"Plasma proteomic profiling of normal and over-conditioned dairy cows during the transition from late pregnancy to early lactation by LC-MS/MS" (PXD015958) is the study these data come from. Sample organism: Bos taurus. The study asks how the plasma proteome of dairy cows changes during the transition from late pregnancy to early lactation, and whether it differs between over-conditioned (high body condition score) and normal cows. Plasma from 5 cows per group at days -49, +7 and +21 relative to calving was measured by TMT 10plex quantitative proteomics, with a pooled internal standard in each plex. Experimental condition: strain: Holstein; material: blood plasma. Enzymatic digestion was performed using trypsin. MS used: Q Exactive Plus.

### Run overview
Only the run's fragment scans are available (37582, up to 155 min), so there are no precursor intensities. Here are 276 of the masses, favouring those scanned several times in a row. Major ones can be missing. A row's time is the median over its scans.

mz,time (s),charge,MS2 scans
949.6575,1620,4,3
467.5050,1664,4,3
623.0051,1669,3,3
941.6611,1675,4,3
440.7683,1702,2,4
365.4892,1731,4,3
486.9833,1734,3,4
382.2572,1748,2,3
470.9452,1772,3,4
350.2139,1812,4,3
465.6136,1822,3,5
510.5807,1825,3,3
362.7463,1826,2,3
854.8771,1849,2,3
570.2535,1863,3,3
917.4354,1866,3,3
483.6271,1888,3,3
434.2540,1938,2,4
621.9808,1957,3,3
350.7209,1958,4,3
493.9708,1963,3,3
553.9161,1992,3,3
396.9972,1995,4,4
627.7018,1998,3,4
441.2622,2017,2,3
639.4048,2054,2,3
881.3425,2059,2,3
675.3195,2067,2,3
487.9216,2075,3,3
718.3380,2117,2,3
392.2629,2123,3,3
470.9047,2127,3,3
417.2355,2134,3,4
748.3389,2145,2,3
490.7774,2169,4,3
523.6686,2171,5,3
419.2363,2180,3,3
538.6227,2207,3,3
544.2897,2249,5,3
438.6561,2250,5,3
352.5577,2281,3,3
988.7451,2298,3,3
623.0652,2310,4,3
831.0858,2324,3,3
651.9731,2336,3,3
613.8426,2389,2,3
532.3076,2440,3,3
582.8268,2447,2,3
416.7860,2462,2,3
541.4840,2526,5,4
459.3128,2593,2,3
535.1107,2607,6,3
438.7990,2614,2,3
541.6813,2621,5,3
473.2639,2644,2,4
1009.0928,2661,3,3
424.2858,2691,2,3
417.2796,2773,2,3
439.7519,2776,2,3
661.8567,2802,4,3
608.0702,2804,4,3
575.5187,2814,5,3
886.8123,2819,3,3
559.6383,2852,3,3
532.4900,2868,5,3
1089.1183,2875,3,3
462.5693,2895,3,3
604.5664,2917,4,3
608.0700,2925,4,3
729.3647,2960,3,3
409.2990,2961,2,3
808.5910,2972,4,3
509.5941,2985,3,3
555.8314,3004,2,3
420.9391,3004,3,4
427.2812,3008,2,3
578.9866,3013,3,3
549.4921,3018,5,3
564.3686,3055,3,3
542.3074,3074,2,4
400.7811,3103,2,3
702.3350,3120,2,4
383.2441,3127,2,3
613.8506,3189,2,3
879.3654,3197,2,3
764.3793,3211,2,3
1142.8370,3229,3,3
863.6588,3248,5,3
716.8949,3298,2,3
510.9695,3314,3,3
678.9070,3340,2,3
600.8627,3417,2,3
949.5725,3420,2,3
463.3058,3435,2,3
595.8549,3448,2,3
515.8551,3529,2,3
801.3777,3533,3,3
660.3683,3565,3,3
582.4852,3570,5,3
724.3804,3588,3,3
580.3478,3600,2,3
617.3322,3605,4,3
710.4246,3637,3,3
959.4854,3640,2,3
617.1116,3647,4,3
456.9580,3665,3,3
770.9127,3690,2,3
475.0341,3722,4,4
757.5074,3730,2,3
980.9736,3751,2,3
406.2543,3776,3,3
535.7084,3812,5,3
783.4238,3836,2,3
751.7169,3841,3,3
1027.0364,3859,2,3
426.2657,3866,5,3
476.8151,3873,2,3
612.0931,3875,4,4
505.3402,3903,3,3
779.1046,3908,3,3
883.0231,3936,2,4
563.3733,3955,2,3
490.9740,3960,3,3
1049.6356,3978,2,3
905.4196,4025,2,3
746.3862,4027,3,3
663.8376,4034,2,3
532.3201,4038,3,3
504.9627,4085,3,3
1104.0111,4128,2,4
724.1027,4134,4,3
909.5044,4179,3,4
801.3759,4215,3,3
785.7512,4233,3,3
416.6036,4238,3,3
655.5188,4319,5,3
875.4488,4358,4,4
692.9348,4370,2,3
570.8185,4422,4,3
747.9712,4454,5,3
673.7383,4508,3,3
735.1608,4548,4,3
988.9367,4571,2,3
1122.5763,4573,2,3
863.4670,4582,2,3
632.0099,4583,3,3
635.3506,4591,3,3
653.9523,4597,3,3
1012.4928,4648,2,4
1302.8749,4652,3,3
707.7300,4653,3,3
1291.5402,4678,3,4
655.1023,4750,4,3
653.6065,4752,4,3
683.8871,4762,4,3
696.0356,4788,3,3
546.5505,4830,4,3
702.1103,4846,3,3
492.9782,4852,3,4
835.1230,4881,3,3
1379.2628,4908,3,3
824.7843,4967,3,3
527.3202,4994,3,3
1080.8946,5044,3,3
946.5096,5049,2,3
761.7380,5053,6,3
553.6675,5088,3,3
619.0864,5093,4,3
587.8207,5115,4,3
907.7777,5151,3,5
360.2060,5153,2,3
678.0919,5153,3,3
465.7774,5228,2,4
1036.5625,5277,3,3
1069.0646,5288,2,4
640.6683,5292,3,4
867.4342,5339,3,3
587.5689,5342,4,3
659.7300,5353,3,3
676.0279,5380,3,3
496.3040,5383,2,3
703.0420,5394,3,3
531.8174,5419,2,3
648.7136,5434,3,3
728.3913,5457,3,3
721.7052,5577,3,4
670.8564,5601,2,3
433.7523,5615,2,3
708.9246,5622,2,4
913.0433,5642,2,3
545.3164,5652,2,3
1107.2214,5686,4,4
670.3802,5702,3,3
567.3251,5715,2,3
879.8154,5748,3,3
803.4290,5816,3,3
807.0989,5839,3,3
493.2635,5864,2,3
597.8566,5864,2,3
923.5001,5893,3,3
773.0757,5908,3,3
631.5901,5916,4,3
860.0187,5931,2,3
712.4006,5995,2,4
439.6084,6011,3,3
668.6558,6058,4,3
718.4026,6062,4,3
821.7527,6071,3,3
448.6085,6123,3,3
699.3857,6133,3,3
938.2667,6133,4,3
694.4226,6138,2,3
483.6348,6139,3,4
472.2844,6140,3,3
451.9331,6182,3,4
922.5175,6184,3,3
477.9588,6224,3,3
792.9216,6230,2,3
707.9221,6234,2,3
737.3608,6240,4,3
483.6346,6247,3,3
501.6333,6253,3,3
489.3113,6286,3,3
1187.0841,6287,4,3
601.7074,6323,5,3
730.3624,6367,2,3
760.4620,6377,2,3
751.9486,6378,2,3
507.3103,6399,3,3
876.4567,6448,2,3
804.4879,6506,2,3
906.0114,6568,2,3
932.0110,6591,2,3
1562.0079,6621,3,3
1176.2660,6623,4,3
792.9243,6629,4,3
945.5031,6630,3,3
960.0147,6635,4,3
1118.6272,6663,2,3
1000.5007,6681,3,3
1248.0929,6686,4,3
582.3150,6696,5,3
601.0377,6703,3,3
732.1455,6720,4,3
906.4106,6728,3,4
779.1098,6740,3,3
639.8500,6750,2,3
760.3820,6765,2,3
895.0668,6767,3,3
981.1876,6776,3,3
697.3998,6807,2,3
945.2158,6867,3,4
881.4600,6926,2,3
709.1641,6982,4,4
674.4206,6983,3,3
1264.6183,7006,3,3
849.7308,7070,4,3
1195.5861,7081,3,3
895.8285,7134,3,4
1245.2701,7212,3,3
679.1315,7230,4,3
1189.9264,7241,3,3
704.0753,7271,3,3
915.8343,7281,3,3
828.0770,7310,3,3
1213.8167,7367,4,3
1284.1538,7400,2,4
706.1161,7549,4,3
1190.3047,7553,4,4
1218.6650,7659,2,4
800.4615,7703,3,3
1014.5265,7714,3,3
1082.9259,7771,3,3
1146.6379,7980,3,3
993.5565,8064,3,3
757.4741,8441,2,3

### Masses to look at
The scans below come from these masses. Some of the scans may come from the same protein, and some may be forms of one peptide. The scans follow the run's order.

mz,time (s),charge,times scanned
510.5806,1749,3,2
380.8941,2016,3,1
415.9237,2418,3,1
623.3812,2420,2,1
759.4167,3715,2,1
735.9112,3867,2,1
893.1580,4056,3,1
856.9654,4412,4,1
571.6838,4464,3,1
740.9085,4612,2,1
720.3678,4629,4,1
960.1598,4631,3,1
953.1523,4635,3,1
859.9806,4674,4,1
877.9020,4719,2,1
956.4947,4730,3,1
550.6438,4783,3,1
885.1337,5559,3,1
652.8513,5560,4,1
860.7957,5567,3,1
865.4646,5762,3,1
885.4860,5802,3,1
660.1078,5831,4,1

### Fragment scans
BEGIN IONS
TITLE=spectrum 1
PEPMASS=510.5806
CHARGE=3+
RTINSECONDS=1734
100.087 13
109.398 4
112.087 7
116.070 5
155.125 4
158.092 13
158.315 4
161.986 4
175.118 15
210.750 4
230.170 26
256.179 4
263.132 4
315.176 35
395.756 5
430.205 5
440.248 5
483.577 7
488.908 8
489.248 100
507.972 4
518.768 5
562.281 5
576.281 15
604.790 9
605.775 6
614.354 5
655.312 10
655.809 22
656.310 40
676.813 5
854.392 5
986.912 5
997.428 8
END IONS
Explained peaks: -
Candidate: none found

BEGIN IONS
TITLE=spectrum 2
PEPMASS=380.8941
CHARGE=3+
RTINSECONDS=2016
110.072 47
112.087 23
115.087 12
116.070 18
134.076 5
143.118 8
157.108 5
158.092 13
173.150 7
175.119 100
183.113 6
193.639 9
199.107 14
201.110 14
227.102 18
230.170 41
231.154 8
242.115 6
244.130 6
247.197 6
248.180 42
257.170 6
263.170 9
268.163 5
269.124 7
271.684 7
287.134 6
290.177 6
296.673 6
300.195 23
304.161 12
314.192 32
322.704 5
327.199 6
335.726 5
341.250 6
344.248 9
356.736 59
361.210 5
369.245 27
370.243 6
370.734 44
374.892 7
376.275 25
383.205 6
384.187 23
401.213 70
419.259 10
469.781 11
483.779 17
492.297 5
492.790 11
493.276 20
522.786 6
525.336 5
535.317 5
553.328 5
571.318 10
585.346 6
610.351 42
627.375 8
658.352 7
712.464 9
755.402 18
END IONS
Explained peaks:
- y1 +R, 175.12
- y2 +E, 304.16
- y3 +P, 401.21
- y3++, 201.11
- y6 +LSG, 658.35
- y7 +P, 755.40
- b1++ +(tmt)-R, 193.64
- b5++, 370.73
- b6++ +P, 419.26
- b7++ +E, 483.78
- y1-H2O, 157.11
- y1-NH3, 158.09
- y2-NH3, 287.13
- y3-H2O, 383.21
- y3-NH3, 384.19
- prec-H2O+++, 374.89
- int. SGP, 242.12
- imm(R-NH3), 112.09
- cleaved tag, 230.17
Candidate: (tmt)-RPLSGPER (prob. 95%)
Source protein: Interleukin 17 receptor E (IL17RE, E1B8L3)

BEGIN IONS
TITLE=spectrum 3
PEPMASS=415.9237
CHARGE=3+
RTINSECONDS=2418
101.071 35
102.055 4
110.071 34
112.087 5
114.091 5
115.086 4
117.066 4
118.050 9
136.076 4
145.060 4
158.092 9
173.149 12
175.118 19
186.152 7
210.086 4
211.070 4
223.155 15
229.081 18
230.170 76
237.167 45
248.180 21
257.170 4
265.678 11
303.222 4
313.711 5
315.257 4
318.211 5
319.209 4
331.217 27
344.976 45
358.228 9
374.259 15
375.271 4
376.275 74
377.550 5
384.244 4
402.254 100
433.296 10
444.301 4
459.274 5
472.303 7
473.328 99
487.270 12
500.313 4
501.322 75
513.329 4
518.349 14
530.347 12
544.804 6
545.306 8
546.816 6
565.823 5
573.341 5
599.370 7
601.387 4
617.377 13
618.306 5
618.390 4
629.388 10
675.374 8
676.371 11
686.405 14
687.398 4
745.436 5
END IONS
Explained peaks:
- y1 +K(tmt), 376.28
- y2 +P, 473.33
- y2++, 237.17
- y4 +GS, 617.38
- y5 +Q, 745.44
- b1 +(tmt)-T, 331.22
- b2 +A, 402.25
- b3 +V, 501.32
- b5 +QG, 686.41
- y4-H2O, 599.37
- b2-H2O, 384.24
- a1, 303.22
- a2, 374.26
- int. GS-CO, 117.07
- int. GS, 145.06
- imm(Q), 101.07
- cleaved tag, 230.17
Candidate: (tmt)-TAVQGSPK(tmt) (prob. 99%)
Source protein: Ig-like domain-containing protein (A5D7Q2)

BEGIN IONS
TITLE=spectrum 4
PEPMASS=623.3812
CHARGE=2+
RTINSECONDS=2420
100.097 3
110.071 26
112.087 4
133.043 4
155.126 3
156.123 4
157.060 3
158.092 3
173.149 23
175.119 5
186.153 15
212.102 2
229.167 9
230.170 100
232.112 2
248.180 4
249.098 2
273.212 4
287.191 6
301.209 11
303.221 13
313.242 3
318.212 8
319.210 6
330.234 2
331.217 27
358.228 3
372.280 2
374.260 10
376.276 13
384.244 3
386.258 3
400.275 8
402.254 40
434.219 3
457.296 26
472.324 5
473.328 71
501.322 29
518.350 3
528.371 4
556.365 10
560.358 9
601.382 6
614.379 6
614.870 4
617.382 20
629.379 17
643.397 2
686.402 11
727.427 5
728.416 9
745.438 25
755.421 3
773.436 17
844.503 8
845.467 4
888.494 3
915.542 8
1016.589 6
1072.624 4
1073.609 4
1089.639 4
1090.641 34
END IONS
Same neutral mass as scan 3, in a different charge state and at about the same time. Recurring here: that scan's b1, b2, b3, b5, y1, y2, y4 and y5.
Explained peaks:
- y1 +K(tmt), 376.28
- y2 +P, 473.33
- y3 +S, 560.36
- y4 +G, 617.38
- y5 +Q, 745.44
- y6 +V, 844.50
- y7 +A, 915.54
- b1 +(tmt)-T, 331.22
- b2 +A, 402.25
- b3 +V, 501.32
- b4 +Q, 629.38
- b5 +G, 686.40
- b6 +S, 773.44
- y5-H2O, 727.43
- y5-NH3, 728.42
- b2-H2O, 384.24
- b6-H2O, 755.42
- a1, 303.22
- a2, 374.26
- a4, 601.38
- prec-H2O++, 614.38
- prec-NH3++, 614.87
- cleaved tag, 230.17
Candidate: (tmt)-TAVQGSPK(tmt) (prob. 99%)
Source protein: Ig-like domain-containing protein (A5D7Q2)

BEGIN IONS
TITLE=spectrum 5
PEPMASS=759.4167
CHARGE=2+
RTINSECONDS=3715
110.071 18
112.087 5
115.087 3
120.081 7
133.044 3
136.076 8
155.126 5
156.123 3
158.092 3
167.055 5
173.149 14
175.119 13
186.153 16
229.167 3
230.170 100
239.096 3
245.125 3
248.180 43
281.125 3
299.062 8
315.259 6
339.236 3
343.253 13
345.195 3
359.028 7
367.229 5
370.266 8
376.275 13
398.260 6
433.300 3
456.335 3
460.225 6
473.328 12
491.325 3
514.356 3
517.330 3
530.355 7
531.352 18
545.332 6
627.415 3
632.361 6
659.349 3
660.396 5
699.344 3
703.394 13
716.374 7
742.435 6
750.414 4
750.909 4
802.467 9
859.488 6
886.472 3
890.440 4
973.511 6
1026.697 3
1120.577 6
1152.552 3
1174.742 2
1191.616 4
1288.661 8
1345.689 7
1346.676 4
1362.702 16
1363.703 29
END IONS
Explained peaks:
- y1 +R, 175.12
- y6, 659.35
- y7 +G, 716.37
- y9 +AV, 886.47
- y10 +S, 973.51
- y11 +F, 1120.58
- y12 +A, 1191.62
- b2 +(tmt)-PA, 398.26
- b3 +F, 545.33
- b4 +S, 632.36
- b5 +A, 703.39
- b6 +V, 802.47
- b7 +G, 859.49
- y1-NH3, 158.09
- y2-NH3, 245.13
- y7-NH3, 699.34
- a2, 370.27
- a3, 517.33
- prec-H2O++, 750.41
- prec-NH3++, 750.91
- imm(R-NH3), 112.09
- imm(F), 120.08
- cleaved tag, 230.17
Candidate: (tmt)-PAFSAVGPNSVSR (prob. 99%)
Source protein: Complement C1q subcomponent subunit A (C1QA, Q5E9E3)

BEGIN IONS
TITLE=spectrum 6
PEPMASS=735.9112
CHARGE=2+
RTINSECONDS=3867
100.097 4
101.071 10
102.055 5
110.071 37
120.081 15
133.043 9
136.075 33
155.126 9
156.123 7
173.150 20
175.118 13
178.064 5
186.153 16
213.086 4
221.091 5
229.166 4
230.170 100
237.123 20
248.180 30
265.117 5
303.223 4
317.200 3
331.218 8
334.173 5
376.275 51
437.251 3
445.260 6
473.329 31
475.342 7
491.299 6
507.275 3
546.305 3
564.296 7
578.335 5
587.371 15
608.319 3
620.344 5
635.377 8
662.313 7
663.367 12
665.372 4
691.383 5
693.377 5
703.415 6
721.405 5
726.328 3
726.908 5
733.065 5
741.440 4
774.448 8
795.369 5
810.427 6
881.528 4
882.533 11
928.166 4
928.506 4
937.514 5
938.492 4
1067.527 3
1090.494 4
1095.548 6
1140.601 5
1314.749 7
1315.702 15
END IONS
Explained peaks:
- y1 +K(tmt), 376.28
- y2 +D, 491.30
- y3 +S, 578.34
- y9, 1140.60
- b1 +(tmt)-T, 331.22
- b4 +ASG, 546.31
- b5 +F, 693.38
- b9, 1095.55
- a1, 303.22
- prec-H2O++, 726.91
- imm(F), 120.08
- cleaved tag, 230.17
Candidate: (tmt)-TASGFSLSDK(tmt) (prob. 99%)
Source protein: a variant or close relative of Ig-like domain-containing protein (A5D7Q2)

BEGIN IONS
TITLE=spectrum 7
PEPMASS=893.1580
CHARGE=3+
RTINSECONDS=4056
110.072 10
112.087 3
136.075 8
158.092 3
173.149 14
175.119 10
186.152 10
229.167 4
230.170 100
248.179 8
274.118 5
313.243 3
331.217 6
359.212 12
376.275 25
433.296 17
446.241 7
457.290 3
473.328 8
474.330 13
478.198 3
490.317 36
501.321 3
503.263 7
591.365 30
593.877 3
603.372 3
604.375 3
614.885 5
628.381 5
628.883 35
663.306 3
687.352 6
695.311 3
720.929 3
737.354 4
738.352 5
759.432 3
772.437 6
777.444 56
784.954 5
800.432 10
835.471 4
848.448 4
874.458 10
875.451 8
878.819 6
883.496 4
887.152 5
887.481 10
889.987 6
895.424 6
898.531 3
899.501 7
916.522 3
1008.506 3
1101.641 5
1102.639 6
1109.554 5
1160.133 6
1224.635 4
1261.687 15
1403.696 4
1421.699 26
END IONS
Explained peaks:
- y7, 695.31
- y9 +SL, 895.42
- y10 +L, 1008.51
- y11 +T, 1109.55
- y14 +PSQ, 1421.70
- y15++ +K(tmt), 889.99
- y21++, 1160.13
- b1 +(tmt)-E, 359.21
- b2 +S, 446.24
- b3 +G, 503.26
- b5 +PS, 687.35
- b6 +L, 800.43
- b7 +V, 899.50
- b8++ +K(tmt), 628.88
- b10++ +PS, 720.93
- b11++ +Q, 784.95
- b12++ +T, 835.47
- y14-H2O, 1403.70
- b13-NH3++, 883.50
- a1, 331.22
- a6, 772.44
- prec-H2O+++, 887.15
- prec-NH3+++, 887.48
- cleaved tag, 230.17
Candidate: (tmt)-ESGPSLVK(tmt)PSQTLSLTC(cam)TASGV (prob. 99%)
Source protein: a variant or close relative of Ig-like domain-containing protein (A5D7Q2)

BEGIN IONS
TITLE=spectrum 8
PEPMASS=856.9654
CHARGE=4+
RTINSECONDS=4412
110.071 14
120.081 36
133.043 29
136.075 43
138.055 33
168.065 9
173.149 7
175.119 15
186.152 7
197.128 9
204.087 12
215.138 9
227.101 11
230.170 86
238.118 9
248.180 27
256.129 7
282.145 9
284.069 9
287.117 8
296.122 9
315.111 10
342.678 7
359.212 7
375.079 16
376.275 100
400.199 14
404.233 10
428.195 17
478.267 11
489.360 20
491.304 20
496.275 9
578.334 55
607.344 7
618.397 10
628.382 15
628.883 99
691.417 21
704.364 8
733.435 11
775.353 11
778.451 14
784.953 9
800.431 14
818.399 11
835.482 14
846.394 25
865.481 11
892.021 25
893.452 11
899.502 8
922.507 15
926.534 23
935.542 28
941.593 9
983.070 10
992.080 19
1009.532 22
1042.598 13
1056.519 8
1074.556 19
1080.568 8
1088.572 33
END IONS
Explained peaks:
- y1 +K(tmt), 376.28
- y2 +D, 491.30
- y3 +S, 578.33
- y4 +L, 691.42
- y5 +S, 778.45
- y6 +S, 865.48
- y7 +G, 922.51
- y8 +S, 1009.53
- y9 +A, 1080.57
- b1 +(tmt)-E, 359.21
- b6, 800.43
- b7 +V, 899.50
- b8++ +K(tmt), 628.88
- b11++ +PSQ, 784.95
- b12++ +T, 835.48
- b13++ +L, 892.02
- b14++ +S, 935.54
- b15++ +L, 992.08
- b16++ +T, 1042.60
- b14-H2O++, 926.53
- b15-H2O++, 983.07
- int. TL-H2O, 197.13
- int. TL, 215.14
- imm(C(cam)), 133.04
- cleaved tag, 230.17
Candidate: (tmt)-ESGPSLVK(tmt)PSQTLSLTC(cam)TASGSSLSDK(tmt) (prob. 75%)

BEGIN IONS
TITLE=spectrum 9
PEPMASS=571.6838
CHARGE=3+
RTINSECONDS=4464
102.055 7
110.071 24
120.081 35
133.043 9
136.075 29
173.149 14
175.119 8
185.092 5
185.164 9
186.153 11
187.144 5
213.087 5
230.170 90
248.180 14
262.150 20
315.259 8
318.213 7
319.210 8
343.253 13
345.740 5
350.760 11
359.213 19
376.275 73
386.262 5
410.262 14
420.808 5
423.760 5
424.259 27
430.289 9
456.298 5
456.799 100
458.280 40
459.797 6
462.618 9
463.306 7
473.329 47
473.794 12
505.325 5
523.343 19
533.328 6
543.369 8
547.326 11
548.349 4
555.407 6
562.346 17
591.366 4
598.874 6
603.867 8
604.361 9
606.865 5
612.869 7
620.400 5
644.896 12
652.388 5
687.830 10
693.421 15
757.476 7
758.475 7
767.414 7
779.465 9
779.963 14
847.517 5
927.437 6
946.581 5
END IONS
Explained peaks:
- y1 +K(tmt), 376.28
- y2 +P, 473.33
- y3 +F, 620.40
- b3 +(tmt)-K(tmt)ME, 847.52
- b3++, 424.26
- b4 +V, 946.58
- b4++, 473.79
- b5++ +F, 547.33
- y2-NH3, 456.30
- imm(E), 102.06
- imm(F), 120.08
- cleaved tag, 230.17
Candidate: (tmt)-K(tmt)MEVFFPK(tmt) (prob. 99%)
Source protein: SERPINA10 protein (SERPINA10, A5PJ69)

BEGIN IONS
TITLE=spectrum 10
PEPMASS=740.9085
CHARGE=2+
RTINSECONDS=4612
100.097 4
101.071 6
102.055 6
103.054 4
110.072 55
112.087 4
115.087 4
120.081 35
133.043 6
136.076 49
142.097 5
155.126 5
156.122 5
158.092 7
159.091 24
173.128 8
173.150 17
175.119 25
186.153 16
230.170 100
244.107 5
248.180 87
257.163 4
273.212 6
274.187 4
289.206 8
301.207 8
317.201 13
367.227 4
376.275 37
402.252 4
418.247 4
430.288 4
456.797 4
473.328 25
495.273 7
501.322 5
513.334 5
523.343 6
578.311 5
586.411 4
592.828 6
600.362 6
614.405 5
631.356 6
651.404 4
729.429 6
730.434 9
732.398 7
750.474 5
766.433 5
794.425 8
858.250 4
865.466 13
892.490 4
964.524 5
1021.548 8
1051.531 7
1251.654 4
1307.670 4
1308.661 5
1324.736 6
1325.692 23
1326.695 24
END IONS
Explained peaks:
- y1 +R, 175.12
- y2 +V, 274.19
- y9, 1051.53
- b1 +(tmt)-S, 317.20
- b2 +L, 430.29
- b4 +SN, 631.36
- b5 +Y, 794.43
- b6 +A, 865.47
- b7 +V, 964.52
- b8 +G, 1021.55
- y1-NH3, 158.09
- y2-NH3, 257.16
- a1, 289.21
- a5, 766.43
- prec-NH3++, 732.40
- imm(R-NH3), 112.09
- imm(Y), 136.08
- imm(W), 159.09
- cleaved tag, 230.17
Candidate: (tmt)-SLSNYAVGWVR (prob. 99%)
Source protein: a variant or close relative of Ig-like domain-containing protein (A5D7Q2)

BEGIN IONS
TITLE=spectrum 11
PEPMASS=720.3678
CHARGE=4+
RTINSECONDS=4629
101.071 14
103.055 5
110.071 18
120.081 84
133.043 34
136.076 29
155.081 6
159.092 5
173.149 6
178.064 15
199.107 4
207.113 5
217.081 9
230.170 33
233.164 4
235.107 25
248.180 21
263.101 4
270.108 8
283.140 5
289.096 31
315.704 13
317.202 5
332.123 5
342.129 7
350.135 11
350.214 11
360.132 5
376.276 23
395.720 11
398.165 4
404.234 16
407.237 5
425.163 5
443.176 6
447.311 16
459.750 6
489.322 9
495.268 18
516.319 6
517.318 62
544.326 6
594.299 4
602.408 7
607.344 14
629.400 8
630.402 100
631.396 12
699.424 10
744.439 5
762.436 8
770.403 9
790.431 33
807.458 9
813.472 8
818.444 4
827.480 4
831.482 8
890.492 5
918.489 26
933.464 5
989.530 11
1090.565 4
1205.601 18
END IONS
Explained peaks:
- y1 +K(tmt), 376.28
- y2 +A, 447.31
- y3 +C(cam), 607.34
- y4 +Y, 770.40
- y5 +Y, 933.46
- b1 +(tmt)-S, 317.20
- b3 +QV, 544.33
- b5 +SL, 744.44
- b6 +S, 831.48
- b6-H2O, 813.47
- imm(Q), 101.07
- imm(C(cam)), 133.04
- imm(Y), 136.08
- cleaved tag, 230.17
Candidate: (tmt)-SQVSLSVSNVTPEDTATYYC(cam)AK(tmt) (prob. 90%)
Source protein: a variant or close relative of Ig-like domain-containing protein (A5D7Q2)

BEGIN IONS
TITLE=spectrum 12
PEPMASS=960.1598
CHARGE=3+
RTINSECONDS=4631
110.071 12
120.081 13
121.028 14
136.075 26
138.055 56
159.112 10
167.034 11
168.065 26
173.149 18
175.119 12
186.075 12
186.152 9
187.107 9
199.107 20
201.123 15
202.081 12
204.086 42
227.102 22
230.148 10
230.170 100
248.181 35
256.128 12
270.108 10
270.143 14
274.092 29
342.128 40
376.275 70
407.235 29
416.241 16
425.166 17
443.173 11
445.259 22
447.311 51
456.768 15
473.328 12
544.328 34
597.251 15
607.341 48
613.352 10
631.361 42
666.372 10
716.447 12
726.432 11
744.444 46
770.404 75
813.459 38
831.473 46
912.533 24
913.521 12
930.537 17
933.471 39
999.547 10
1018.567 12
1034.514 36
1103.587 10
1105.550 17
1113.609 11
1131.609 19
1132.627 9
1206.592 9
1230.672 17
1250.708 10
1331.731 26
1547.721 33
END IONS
Same neutral mass as scan 11, in a different charge state and at about the same time. Recurring here: that scan's b3, b5, b6, y1, y2, y3, y4 and y5.
Explained peaks:
- y1 +K(tmt), 376.28
- y2 +A, 447.31
- y3 +C(cam), 607.34
- y4 +Y, 770.40
- y5 +Y, 933.47
- y6 +T, 1034.51
- y7 +A, 1105.55
- y8 +T, 1206.59
- y11 +PED, 1547.72
- b2 +(tmt)-SQ, 445.26
- b3 +V, 544.33
- b4 +S, 631.36
- b5 +L, 744.44
- b6 +S, 831.47
- b7 +V, 930.54
- b9 +SN, 1131.61
- b11 +VT, 1331.73
- b4-H2O, 613.35
- b5-H2O, 726.43
- b6-H2O, 813.46
- b7-H2O, 912.53
- b7-NH3, 913.52
- b9-H2O, 1113.61
- a5, 716.45
- int. VS-CO, 159.11
- int. VS, 187.11
- int. TP, 199.11
- int. SL, 201.12
- int. SN, 202.08
- int. PE, 227.10
- int. PED, 342.13
- int. TPED, 443.17
- imm(Y), 136.08
- cleaved tag, 230.17
Candidate: (tmt)-SQVSLSVSNVTPEDTATYYC(cam)AK(tmt) (prob. 99%)
Source protein: a variant or close relative of Ig-like domain-containing protein (A5D7Q2)

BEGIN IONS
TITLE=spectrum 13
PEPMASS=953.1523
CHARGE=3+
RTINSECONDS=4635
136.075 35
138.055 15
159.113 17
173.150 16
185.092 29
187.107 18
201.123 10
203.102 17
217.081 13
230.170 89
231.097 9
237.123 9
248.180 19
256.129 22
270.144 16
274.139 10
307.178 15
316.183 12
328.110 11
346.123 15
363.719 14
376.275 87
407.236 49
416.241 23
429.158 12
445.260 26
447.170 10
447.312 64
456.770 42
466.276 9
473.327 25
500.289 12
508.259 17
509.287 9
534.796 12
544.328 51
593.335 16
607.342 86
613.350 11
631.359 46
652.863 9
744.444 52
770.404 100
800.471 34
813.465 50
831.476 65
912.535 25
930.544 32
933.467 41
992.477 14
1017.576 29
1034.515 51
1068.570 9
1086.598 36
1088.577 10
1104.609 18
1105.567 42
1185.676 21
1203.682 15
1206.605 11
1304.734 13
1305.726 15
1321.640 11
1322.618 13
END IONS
Explained peaks:
- y1 +K(tmt), 376.28
- y2 +A, 447.31
- y3 +C(cam), 607.34
- y4 +Y, 770.40
- y5 +Y, 933.47
- y6 +T, 1034.52
- y8 +TA, 1206.61
- b2 +(tmt)-SQ, 445.26
- b3 +V, 544.33
- b4 +S, 631.36
- b5 +L, 744.44
- b6 +S, 831.48
- b4-H2O, 613.35
- b6-H2O, 813.47
- int. VS-CO, 159.11
- int. TT-H2O, 185.09
- int. VS, 187.11
- int. SL, 201.12
- int. TT, 203.10
- int. TD, 217.08
- int. SSV-H2O, 256.13
- int. SSV, 274.14
- imm(Y), 136.08
- cleaved tag, 230.17
Candidate: (tmt)-SQVSLSLSSVTTDDTATYYC(cam)AK(tmt) at M+2 (prob. 65%); alternatively (tmt)-SQVSLSLSSVTSEDTATYYC(cam)AK(tmt) at M+2 (prob. 20%)

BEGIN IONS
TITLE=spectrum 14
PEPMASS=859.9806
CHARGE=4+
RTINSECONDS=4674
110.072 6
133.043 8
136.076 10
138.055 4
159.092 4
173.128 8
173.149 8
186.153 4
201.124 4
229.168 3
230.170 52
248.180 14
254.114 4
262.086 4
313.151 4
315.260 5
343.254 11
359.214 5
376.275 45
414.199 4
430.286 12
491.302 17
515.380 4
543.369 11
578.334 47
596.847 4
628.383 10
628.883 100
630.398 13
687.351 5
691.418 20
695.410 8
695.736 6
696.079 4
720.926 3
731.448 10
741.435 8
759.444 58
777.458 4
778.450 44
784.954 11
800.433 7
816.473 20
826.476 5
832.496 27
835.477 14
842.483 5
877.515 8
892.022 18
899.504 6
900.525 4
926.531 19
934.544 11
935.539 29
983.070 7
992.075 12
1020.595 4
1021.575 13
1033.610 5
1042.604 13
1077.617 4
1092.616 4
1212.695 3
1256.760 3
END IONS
Relative to scan 7, the neutral mass is about 759.44 Da heavier. Shared peaks include scan 7's b1, b5, b6, b7, b8++, b10++, b11++ and b12++.
Explained peaks:
- y1 +K(tmt), 376.28
- y2 +D, 491.30
- y3 +S, 578.33
- y4 +L, 691.42
- y5 +S, 778.45
- y6 +V, 877.52
- y7 +G, 934.54
- y8 +S, 1021.58
- y9 +A, 1092.62
- b1 +(tmt)-E, 359.21
- b5, 687.35
- b6 +L, 800.43
- b7 +V, 899.50
- b8 +K(tmt), 1256.76
- b8++, 628.88
- b10++ +PS, 720.93
- b11++ +Q, 784.95
- b12++ +T, 835.48
- b13++ +L, 892.02
- b14++ +S, 935.54
- b15++ +L, 992.08
- b16++ +T, 1042.60
- b12-H2O++, 826.48
- b14-H2O++, 926.53
- b15-H2O++, 983.07
- int. SL-CO, 173.13
- int. SL, 201.12
- int. TC(cam), 262.09
- int. PSQ, 313.15
- int. PSQT, 414.20
- imm(C(cam)), 133.04
- cleaved tag, 230.17
Candidate: (tmt)-ESGPSLVK(tmt)PSQTLSLTC(cam)TASGVSLSDK(tmt) (prob. 90%)
Source protein: a variant or close relative of Ig-like domain-containing protein (A5D7Q2)

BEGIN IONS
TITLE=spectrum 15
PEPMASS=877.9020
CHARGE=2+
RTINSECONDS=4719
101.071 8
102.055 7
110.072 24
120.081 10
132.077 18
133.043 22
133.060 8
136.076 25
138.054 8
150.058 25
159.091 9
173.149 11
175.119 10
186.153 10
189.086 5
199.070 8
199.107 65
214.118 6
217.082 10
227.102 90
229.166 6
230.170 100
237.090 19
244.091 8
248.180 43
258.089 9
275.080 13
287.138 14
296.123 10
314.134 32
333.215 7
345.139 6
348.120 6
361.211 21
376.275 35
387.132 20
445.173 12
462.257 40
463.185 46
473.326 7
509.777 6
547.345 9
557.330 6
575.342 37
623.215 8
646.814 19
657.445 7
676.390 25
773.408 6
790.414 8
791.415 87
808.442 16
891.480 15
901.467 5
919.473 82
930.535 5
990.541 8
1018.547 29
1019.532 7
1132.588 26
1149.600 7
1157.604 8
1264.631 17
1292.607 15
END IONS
Explained peaks:
- y1 +M, 150.06
- y2 +S, 237.09
- y4 +PE, 463.19
- y5 +C(cam), 623.22
- b1 +(tmt)-M, 361.21
- b2 +T, 462.26
- b3 +I, 575.34
- b4 +T, 676.39
- b5 +D, 791.42
- b6 +Q, 919.47
- b7 +V, 1018.55
- b8 +N, 1132.59
- b9 +C(cam), 1292.61
- y3-H2O, 348.12
- y4-H2O, 445.17
- b3-H2O, 557.33
- b5-H2O, 773.41
- b6-H2O, 901.47
- a1, 333.22
- a3, 547.35
- a6, 891.48
- a7, 990.54
- int. PES-H2O, 296.12
- int. PES, 314.13
- int. TDQ, 345.14
- int. C(cam)PE, 387.13
- imm(Q), 101.07
- imm(E), 102.06
- imm(C(cam)), 133.04
- cleaved tag, 230.17
Candidate: (tmt)-MTITDQVNC(cam)PESM (prob. 99%)
Source protein: Apolipoprotein D (APOD, Q32KY0)

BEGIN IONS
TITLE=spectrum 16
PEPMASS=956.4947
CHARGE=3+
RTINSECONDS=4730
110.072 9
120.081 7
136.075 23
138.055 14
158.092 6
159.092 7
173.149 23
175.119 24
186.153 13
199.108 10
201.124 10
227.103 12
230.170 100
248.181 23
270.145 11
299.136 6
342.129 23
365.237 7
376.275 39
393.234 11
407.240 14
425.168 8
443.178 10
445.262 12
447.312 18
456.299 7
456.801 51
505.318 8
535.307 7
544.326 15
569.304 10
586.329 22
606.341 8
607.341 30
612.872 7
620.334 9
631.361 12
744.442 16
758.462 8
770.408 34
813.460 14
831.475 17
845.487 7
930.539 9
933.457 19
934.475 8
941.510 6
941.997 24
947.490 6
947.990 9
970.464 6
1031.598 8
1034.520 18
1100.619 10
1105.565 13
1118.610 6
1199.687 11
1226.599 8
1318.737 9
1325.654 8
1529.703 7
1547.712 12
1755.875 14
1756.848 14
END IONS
Explained peaks:
- y1 +K(tmt), 376.28
- y2 +A, 447.31
- y3 +C(cam), 607.34
- y4 +Y, 770.41
- y5 +Y, 933.46
- y6 +T, 1034.52
- y7 +A, 1105.57
- b2 +(tmt)-SQ, 445.26
- b3 +V, 544.33
- b4 +S, 631.36
- b5 +L, 744.44
- b6 +S, 831.48
- b7 +V, 930.54
- b6-H2O, 813.46
- imm(Y), 136.08
- cleaved tag, 230.17
Candidate: (tmt)-SQVSLSVSSVTLEDTATYYC(cam)AK(tmt) (prob. 99%)
Source protein: a variant or close relative of Ig-like domain-containing protein (A5D7Q2)

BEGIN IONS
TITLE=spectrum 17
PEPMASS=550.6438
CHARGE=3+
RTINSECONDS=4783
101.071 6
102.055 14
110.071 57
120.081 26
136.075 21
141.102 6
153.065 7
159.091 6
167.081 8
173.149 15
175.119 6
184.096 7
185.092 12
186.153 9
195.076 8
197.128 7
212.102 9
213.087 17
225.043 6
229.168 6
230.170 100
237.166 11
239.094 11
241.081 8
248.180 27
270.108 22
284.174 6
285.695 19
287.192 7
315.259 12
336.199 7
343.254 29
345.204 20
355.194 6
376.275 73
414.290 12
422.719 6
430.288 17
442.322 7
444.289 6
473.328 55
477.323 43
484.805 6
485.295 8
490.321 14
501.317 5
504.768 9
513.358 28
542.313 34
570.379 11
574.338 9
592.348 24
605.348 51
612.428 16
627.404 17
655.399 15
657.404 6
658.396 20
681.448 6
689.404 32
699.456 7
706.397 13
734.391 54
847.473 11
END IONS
Explained peaks:
- y1 +K(tmt), 376.28
- y2 +T, 477.32
- y3 +D, 592.35
- y4 +P, 689.40
- y4++, 345.20
- b1 +(tmt)-L, 343.25
- b2 +F, 490.32
- b3 +D, 605.35
- b4 +E, 734.39
- b5 +I, 847.47
- y3-H2O, 574.34
- y4-H2O++, 336.20
- a1, 315.26
- a4, 706.40
- imm(E), 102.06
- imm(F), 120.08
- cleaved tag, 230.17
Candidate: (tmt)-LFDEINPDTK(tmt) (prob. 99%)
Source protein: SERPINA10 protein (SERPINA10, A5PJ69)

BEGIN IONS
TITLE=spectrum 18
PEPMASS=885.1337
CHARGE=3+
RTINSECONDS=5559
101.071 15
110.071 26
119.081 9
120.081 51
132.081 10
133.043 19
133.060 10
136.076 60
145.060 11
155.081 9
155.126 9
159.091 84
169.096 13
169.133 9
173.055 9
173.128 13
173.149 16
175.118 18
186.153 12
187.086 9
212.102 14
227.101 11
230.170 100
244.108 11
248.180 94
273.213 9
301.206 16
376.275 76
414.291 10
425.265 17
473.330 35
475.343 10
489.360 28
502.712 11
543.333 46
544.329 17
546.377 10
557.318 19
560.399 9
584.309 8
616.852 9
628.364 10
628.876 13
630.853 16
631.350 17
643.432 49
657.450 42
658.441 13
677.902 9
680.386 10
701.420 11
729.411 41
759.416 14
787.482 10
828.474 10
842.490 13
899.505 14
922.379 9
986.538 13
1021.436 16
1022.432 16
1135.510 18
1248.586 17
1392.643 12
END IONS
Explained peaks:
- y1 +K(tmt), 376.28
- y2 +L, 489.36
- y3 +A, 560.40
- y4 +P, 657.45
- b1 +(tmt)-A, 301.21
- b2 +L, 414.29
- b3 +E, 543.33
- a1, 273.21
- imm(C(cam)), 133.04
- imm(Y), 136.08
- cleaved tag, 230.17
Candidate: (tmt)-ALEC(cam)LAC(cam)ITGGGNTAYNPALK(tmt) at M+1 (prob. 65%); alternatively (tmt)-ALEC(cam)LAC(cam)ITGGGN(deam)TAYNPALK(tmt) (prob. 5%); alternatively (tmt)-ALEC(cam)LAC(cam)ITGGGNTAYN(deam)PALK(tmt) (prob. 5%)
Source protein: Ig-like domain-containing protein (A5D7Q2), if the peptide is right

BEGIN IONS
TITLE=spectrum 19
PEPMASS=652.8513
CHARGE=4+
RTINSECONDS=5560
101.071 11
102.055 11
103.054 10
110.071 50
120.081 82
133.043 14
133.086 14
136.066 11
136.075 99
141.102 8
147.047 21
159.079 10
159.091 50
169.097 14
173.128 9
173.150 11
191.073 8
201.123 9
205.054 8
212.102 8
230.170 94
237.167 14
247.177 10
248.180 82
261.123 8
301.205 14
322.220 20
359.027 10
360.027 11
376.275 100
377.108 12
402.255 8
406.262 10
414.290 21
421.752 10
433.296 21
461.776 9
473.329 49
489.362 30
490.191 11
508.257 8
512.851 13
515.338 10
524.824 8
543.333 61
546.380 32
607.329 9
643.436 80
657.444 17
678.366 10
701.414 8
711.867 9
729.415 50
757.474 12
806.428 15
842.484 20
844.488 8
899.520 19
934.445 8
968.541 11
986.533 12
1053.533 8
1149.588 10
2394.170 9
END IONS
Explained peaks:
- y1 +K(tmt), 376.28
- y2 +L, 489.36
- y3 +G, 546.38
- y4 +P, 643.44
- y4++, 322.22
- y5 +N, 757.47
- b1 +(tmt)-A, 301.21
- b2 +L, 414.29
- b3 +E, 543.33
- b4 +W, 729.42
- b5 +L, 842.48
- b6 +G, 899.52
- b7 +S, 986.53
- b7-H2O, 968.54
- a3, 515.34
- a4, 701.41
- int. SI-CO, 173.13
- int. SI, 201.12
- int. NP, 212.10
- imm(E), 102.06
- imm(Y), 136.08
- imm(W), 159.09
- cleaved tag, 230.17
Candidate: (tmt)-ALEWLGSIDTGGNSGYNPGLK(tmt) at M+1 (prob. 90%)
Source protein: a variant or close relative of Ig-like domain-containing protein (A5D7Q2)

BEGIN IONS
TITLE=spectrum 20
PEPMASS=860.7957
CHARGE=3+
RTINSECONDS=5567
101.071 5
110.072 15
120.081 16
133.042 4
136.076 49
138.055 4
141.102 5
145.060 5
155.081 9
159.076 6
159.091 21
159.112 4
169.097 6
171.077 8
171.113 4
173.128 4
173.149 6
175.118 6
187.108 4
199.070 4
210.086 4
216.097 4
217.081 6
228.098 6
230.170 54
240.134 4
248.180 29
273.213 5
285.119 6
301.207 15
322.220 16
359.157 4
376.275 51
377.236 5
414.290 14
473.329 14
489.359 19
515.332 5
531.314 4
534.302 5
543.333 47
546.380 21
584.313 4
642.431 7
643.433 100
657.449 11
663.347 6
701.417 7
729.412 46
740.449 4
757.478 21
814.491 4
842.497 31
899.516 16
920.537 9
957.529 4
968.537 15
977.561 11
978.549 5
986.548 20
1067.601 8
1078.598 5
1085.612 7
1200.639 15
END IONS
Explained peaks:
- y1 +K(tmt), 376.28
- y2 +L, 489.36
- y3 +G, 546.38
- y4 +P, 643.43
- y4++, 322.22
- y5 +N, 757.48
- y6 +Y, 920.54
- y7 +G, 977.56
- y8 +T, 1078.60
- b1 +(tmt)-A, 301.21
- b2 +L, 414.29
- b3 +E, 543.33
- b4 +W, 729.41
- b5 +L, 842.50
- b6 +G, 899.52
- y5-NH3, 740.45
- a1, 273.21
- a4, 701.42
- int. SG, 145.06
- int. PG, 155.08
- int. TG, 159.08
- int. LG, 171.11
- imm(Y), 136.08
- imm(W), 159.09
- cleaved tag, 230.17
Candidate: (tmt)-ALEWLGDISSGGSTGYNPGLK(tmt) (prob. 99%)
Source protein: a variant or close relative of Ig-like domain-containing protein (A5D7Q2)

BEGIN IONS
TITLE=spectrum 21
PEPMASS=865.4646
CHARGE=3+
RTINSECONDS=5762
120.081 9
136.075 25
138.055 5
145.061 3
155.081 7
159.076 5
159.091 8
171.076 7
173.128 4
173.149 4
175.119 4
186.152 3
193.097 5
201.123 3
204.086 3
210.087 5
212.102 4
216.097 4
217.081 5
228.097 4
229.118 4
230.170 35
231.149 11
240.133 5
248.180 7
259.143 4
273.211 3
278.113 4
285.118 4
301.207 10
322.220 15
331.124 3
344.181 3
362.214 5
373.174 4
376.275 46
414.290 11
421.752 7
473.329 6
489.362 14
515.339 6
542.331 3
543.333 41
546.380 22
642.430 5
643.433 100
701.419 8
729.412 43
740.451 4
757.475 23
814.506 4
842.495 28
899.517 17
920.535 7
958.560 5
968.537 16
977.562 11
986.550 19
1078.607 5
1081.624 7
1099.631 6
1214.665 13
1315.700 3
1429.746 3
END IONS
Explained peaks:
- y1 +K(tmt), 376.28
- y2 +L, 489.36
- y3 +G, 546.38
- y4 +P, 643.43
- y4++, 322.22
- y5 +N, 757.48
- y6 +Y, 920.54
- y7 +G, 977.56
- y8 +T, 1078.61
- b1 +(tmt)-A, 301.21
- b2 +L, 414.29
- b3 +E, 543.33
- b4 +W, 729.41
- b5 +L, 842.50
- b6 +G, 899.52
- b7 +S, 986.55
- b8 +I, 1099.63
- b9 +D, 1214.67
- b10 +T, 1315.70
- b12 +GG, 1429.75
- y5-NH3, 740.45
- b7-H2O, 968.54
- b8-H2O, 1081.62
- a1, 273.21
- a3, 515.34
- a4, 701.42
- a5, 814.51
- a7, 958.56
- int. GS, 145.06
- int. PG, 155.08
- int. TG, 159.08
- int. SI-CO, 173.13
- int. SI, 201.12
- int. NP, 212.10
- int. TGG, 216.10
- int. DT, 217.08
- int. ID, 229.12
- int. YN, 278.11
- int. DTGG, 331.12
- int. GSID, 373.17
- imm(Y), 136.08
- imm(W), 159.09
- cleaved tag, 230.17
Candidate: (tmt)-ALEWLGSIDTGGSTGYNPGLK(tmt) (prob. 99%)
Source protein: a variant or close relative of Ig-like domain-containing protein (A5D7Q2)

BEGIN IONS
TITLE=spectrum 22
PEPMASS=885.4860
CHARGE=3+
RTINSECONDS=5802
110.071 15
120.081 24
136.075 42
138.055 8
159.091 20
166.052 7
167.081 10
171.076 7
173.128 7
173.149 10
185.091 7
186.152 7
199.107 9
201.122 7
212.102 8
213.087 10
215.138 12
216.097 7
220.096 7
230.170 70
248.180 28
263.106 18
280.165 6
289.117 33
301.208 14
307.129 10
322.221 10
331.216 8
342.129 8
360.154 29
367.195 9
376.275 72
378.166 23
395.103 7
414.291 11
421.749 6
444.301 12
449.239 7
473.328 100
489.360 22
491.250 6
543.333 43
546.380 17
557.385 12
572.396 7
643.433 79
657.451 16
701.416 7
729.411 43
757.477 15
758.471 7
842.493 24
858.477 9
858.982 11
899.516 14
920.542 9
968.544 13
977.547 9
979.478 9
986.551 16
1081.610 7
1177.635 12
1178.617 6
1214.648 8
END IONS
Explained peaks:
- y1 +K(tmt), 376.28
- y2 +L, 489.36
- y4 +PA, 657.45
- y20++, 1177.64
- b1 +(tmt)-A, 301.21
- b2 +L, 414.29
- b3 +E, 543.33
- b4 +W, 729.41
- b5 +L, 842.49
- b6 +G, 899.52
- a4, 701.42
- imm(Y), 136.08
- imm(W), 159.09
- cleaved tag, 230.17
Candidate: (tmt)-ALEWLGVIYSGGSTGYNPALK(tmt) (prob. 90%)
Source protein: a variant or close relative of Ig-like domain-containing protein (A5D7Q2)

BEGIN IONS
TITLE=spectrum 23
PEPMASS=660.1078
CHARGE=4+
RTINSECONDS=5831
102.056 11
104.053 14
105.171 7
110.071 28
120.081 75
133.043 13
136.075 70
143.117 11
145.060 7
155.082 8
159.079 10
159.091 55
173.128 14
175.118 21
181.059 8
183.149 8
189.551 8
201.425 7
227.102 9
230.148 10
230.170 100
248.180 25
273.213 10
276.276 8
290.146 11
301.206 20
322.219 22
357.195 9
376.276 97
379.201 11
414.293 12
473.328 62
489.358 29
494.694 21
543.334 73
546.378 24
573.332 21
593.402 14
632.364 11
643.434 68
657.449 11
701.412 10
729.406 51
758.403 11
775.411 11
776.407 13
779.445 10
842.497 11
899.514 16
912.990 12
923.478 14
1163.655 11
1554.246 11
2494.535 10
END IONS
Explained peaks:
- y1 +K(tmt), 376.28
- y2 +L, 489.36
- y3 +G, 546.38
- y4 +P, 643.43
- y4++, 322.22
- b1 +(tmt)-A, 301.21
- b2 +L, 414.29
- b3 +E, 543.33
- b4 +W, 729.41
- b5 +I, 842.50
- b6 +G, 899.51
- a1, 273.21
- a4, 701.41
- int. GS, 145.06
- int. PG, 155.08
- imm(E), 102.06
- imm(Y), 136.08
- imm(W), 159.09
- cleaved tag, 230.17
Candidate: (tmt)-ALEWIGSIDSSGNTGYNPGLK(tmt) (prob. 90%)
Source protein: a variant or close relative of Ig-like domain-containing protein (A5D7Q2)

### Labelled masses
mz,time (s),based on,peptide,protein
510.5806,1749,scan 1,unknown,-
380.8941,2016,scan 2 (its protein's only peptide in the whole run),(tmt)-RPLSGPER,IL17RE (rests on one peptide)
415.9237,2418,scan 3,(tmt)-TAVQGSPK(tmt),Ig-like domain-containing protein (A5D7Q2)
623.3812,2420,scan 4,(tmt)-TAVQGSPK(tmt),Ig-like domain-containing protein (A5D7Q2)
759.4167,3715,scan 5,(tmt)-PAFSAVGPNSVSR,C1QA
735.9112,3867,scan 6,(tmt)-TASGFSLSDK(tmt),a variant or close relative of Ig-like domain-containing protein (A5D7Q2)
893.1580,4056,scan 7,(tmt)-ESGPSLVK(tmt)PSQTLSLTC(cam)TASGV,a variant or close relative of Ig-like domain-containing protein (A5D7Q2)
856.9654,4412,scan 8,(tmt)-ESGPSLVK(tmt)PSQTLSLTC(cam)TASGSSLSDK(tmt) (uncertain),-
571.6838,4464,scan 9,(tmt)-K(tmt)MEVFFPK(tmt),SERPINA10
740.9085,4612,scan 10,(tmt)-SLSNYAVGWVR,a variant or close relative of Ig-like domain-containing protein (A5D7Q2)
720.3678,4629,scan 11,(tmt)-SQVSLSVSNVTPEDTATYYC(cam)AK(tmt),a variant or close relative of Ig-like domain-containing protein (A5D7Q2)
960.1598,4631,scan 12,(tmt)-SQVSLSVSNVTPEDTATYYC(cam)AK(tmt),a variant or close relative of Ig-like domain-containing protein (A5D7Q2)
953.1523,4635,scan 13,(tmt)-SQVSLSLSSVTTDDTATYYC(cam)AK(tmt) at M+2 (uncertain),-
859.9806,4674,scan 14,(tmt)-ESGPSLVK(tmt)PSQTLSLTC(cam)TASGVSLSDK(tmt),a variant or close relative of Ig-like domain-containing protein (A5D7Q2)
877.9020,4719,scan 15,(tmt)-MTITDQVNC(cam)PESM,APOD
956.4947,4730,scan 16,(tmt)-SQVSLSVSSVTLEDTATYYC(cam)AK(tmt),a variant or close relative of Ig-like domain-containing protein (A5D7Q2)
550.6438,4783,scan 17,(tmt)-LFDEINPDTK(tmt),SERPINA10
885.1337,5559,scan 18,(tmt)-ALEC(cam)LAC(cam)ITGGGNTAYNPALK(tmt) at M+1 (uncertain),"Ig-like domain-containing protein (A5D7Q2), if the peptide is right"
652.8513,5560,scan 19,(tmt)-ALEWLGSIDTGGNSGYNPGLK(tmt) at M+1,a variant or close relative of Ig-like domain-containing protein (A5D7Q2)
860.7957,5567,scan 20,(tmt)-ALEWLGDISSGGSTGYNPGLK(tmt),a variant or close relative of Ig-like domain-containing protein (A5D7Q2)
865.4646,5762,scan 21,(tmt)-ALEWLGSIDTGGSTGYNPGLK(tmt),a variant or close relative of Ig-like domain-containing protein (A5D7Q2)
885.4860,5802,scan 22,(tmt)-ALEWLGVIYSGGSTGYNPALK(tmt),a variant or close relative of Ig-like domain-containing protein (A5D7Q2)
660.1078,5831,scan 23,(tmt)-ALEWIGSIDSSGNTGYNPGLK(tmt),a variant or close relative of Ig-like domain-containing protein (A5D7Q2)

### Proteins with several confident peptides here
- Scans 3, 4, 6, 7, 10, 11, 12, 14, 16, 19, 20, 21, 22 and 23: 12 peptides of Ig-like domain-containing protein (A5D7Q2) or of its close relatives. Scan 18 may belong here too.
- Scans 9 and 17: 2 peptides of SERPINA10 protein (SERPINA10, A5PJ69). These scans cover residues 228-237 and 340-347 of its 452 residues.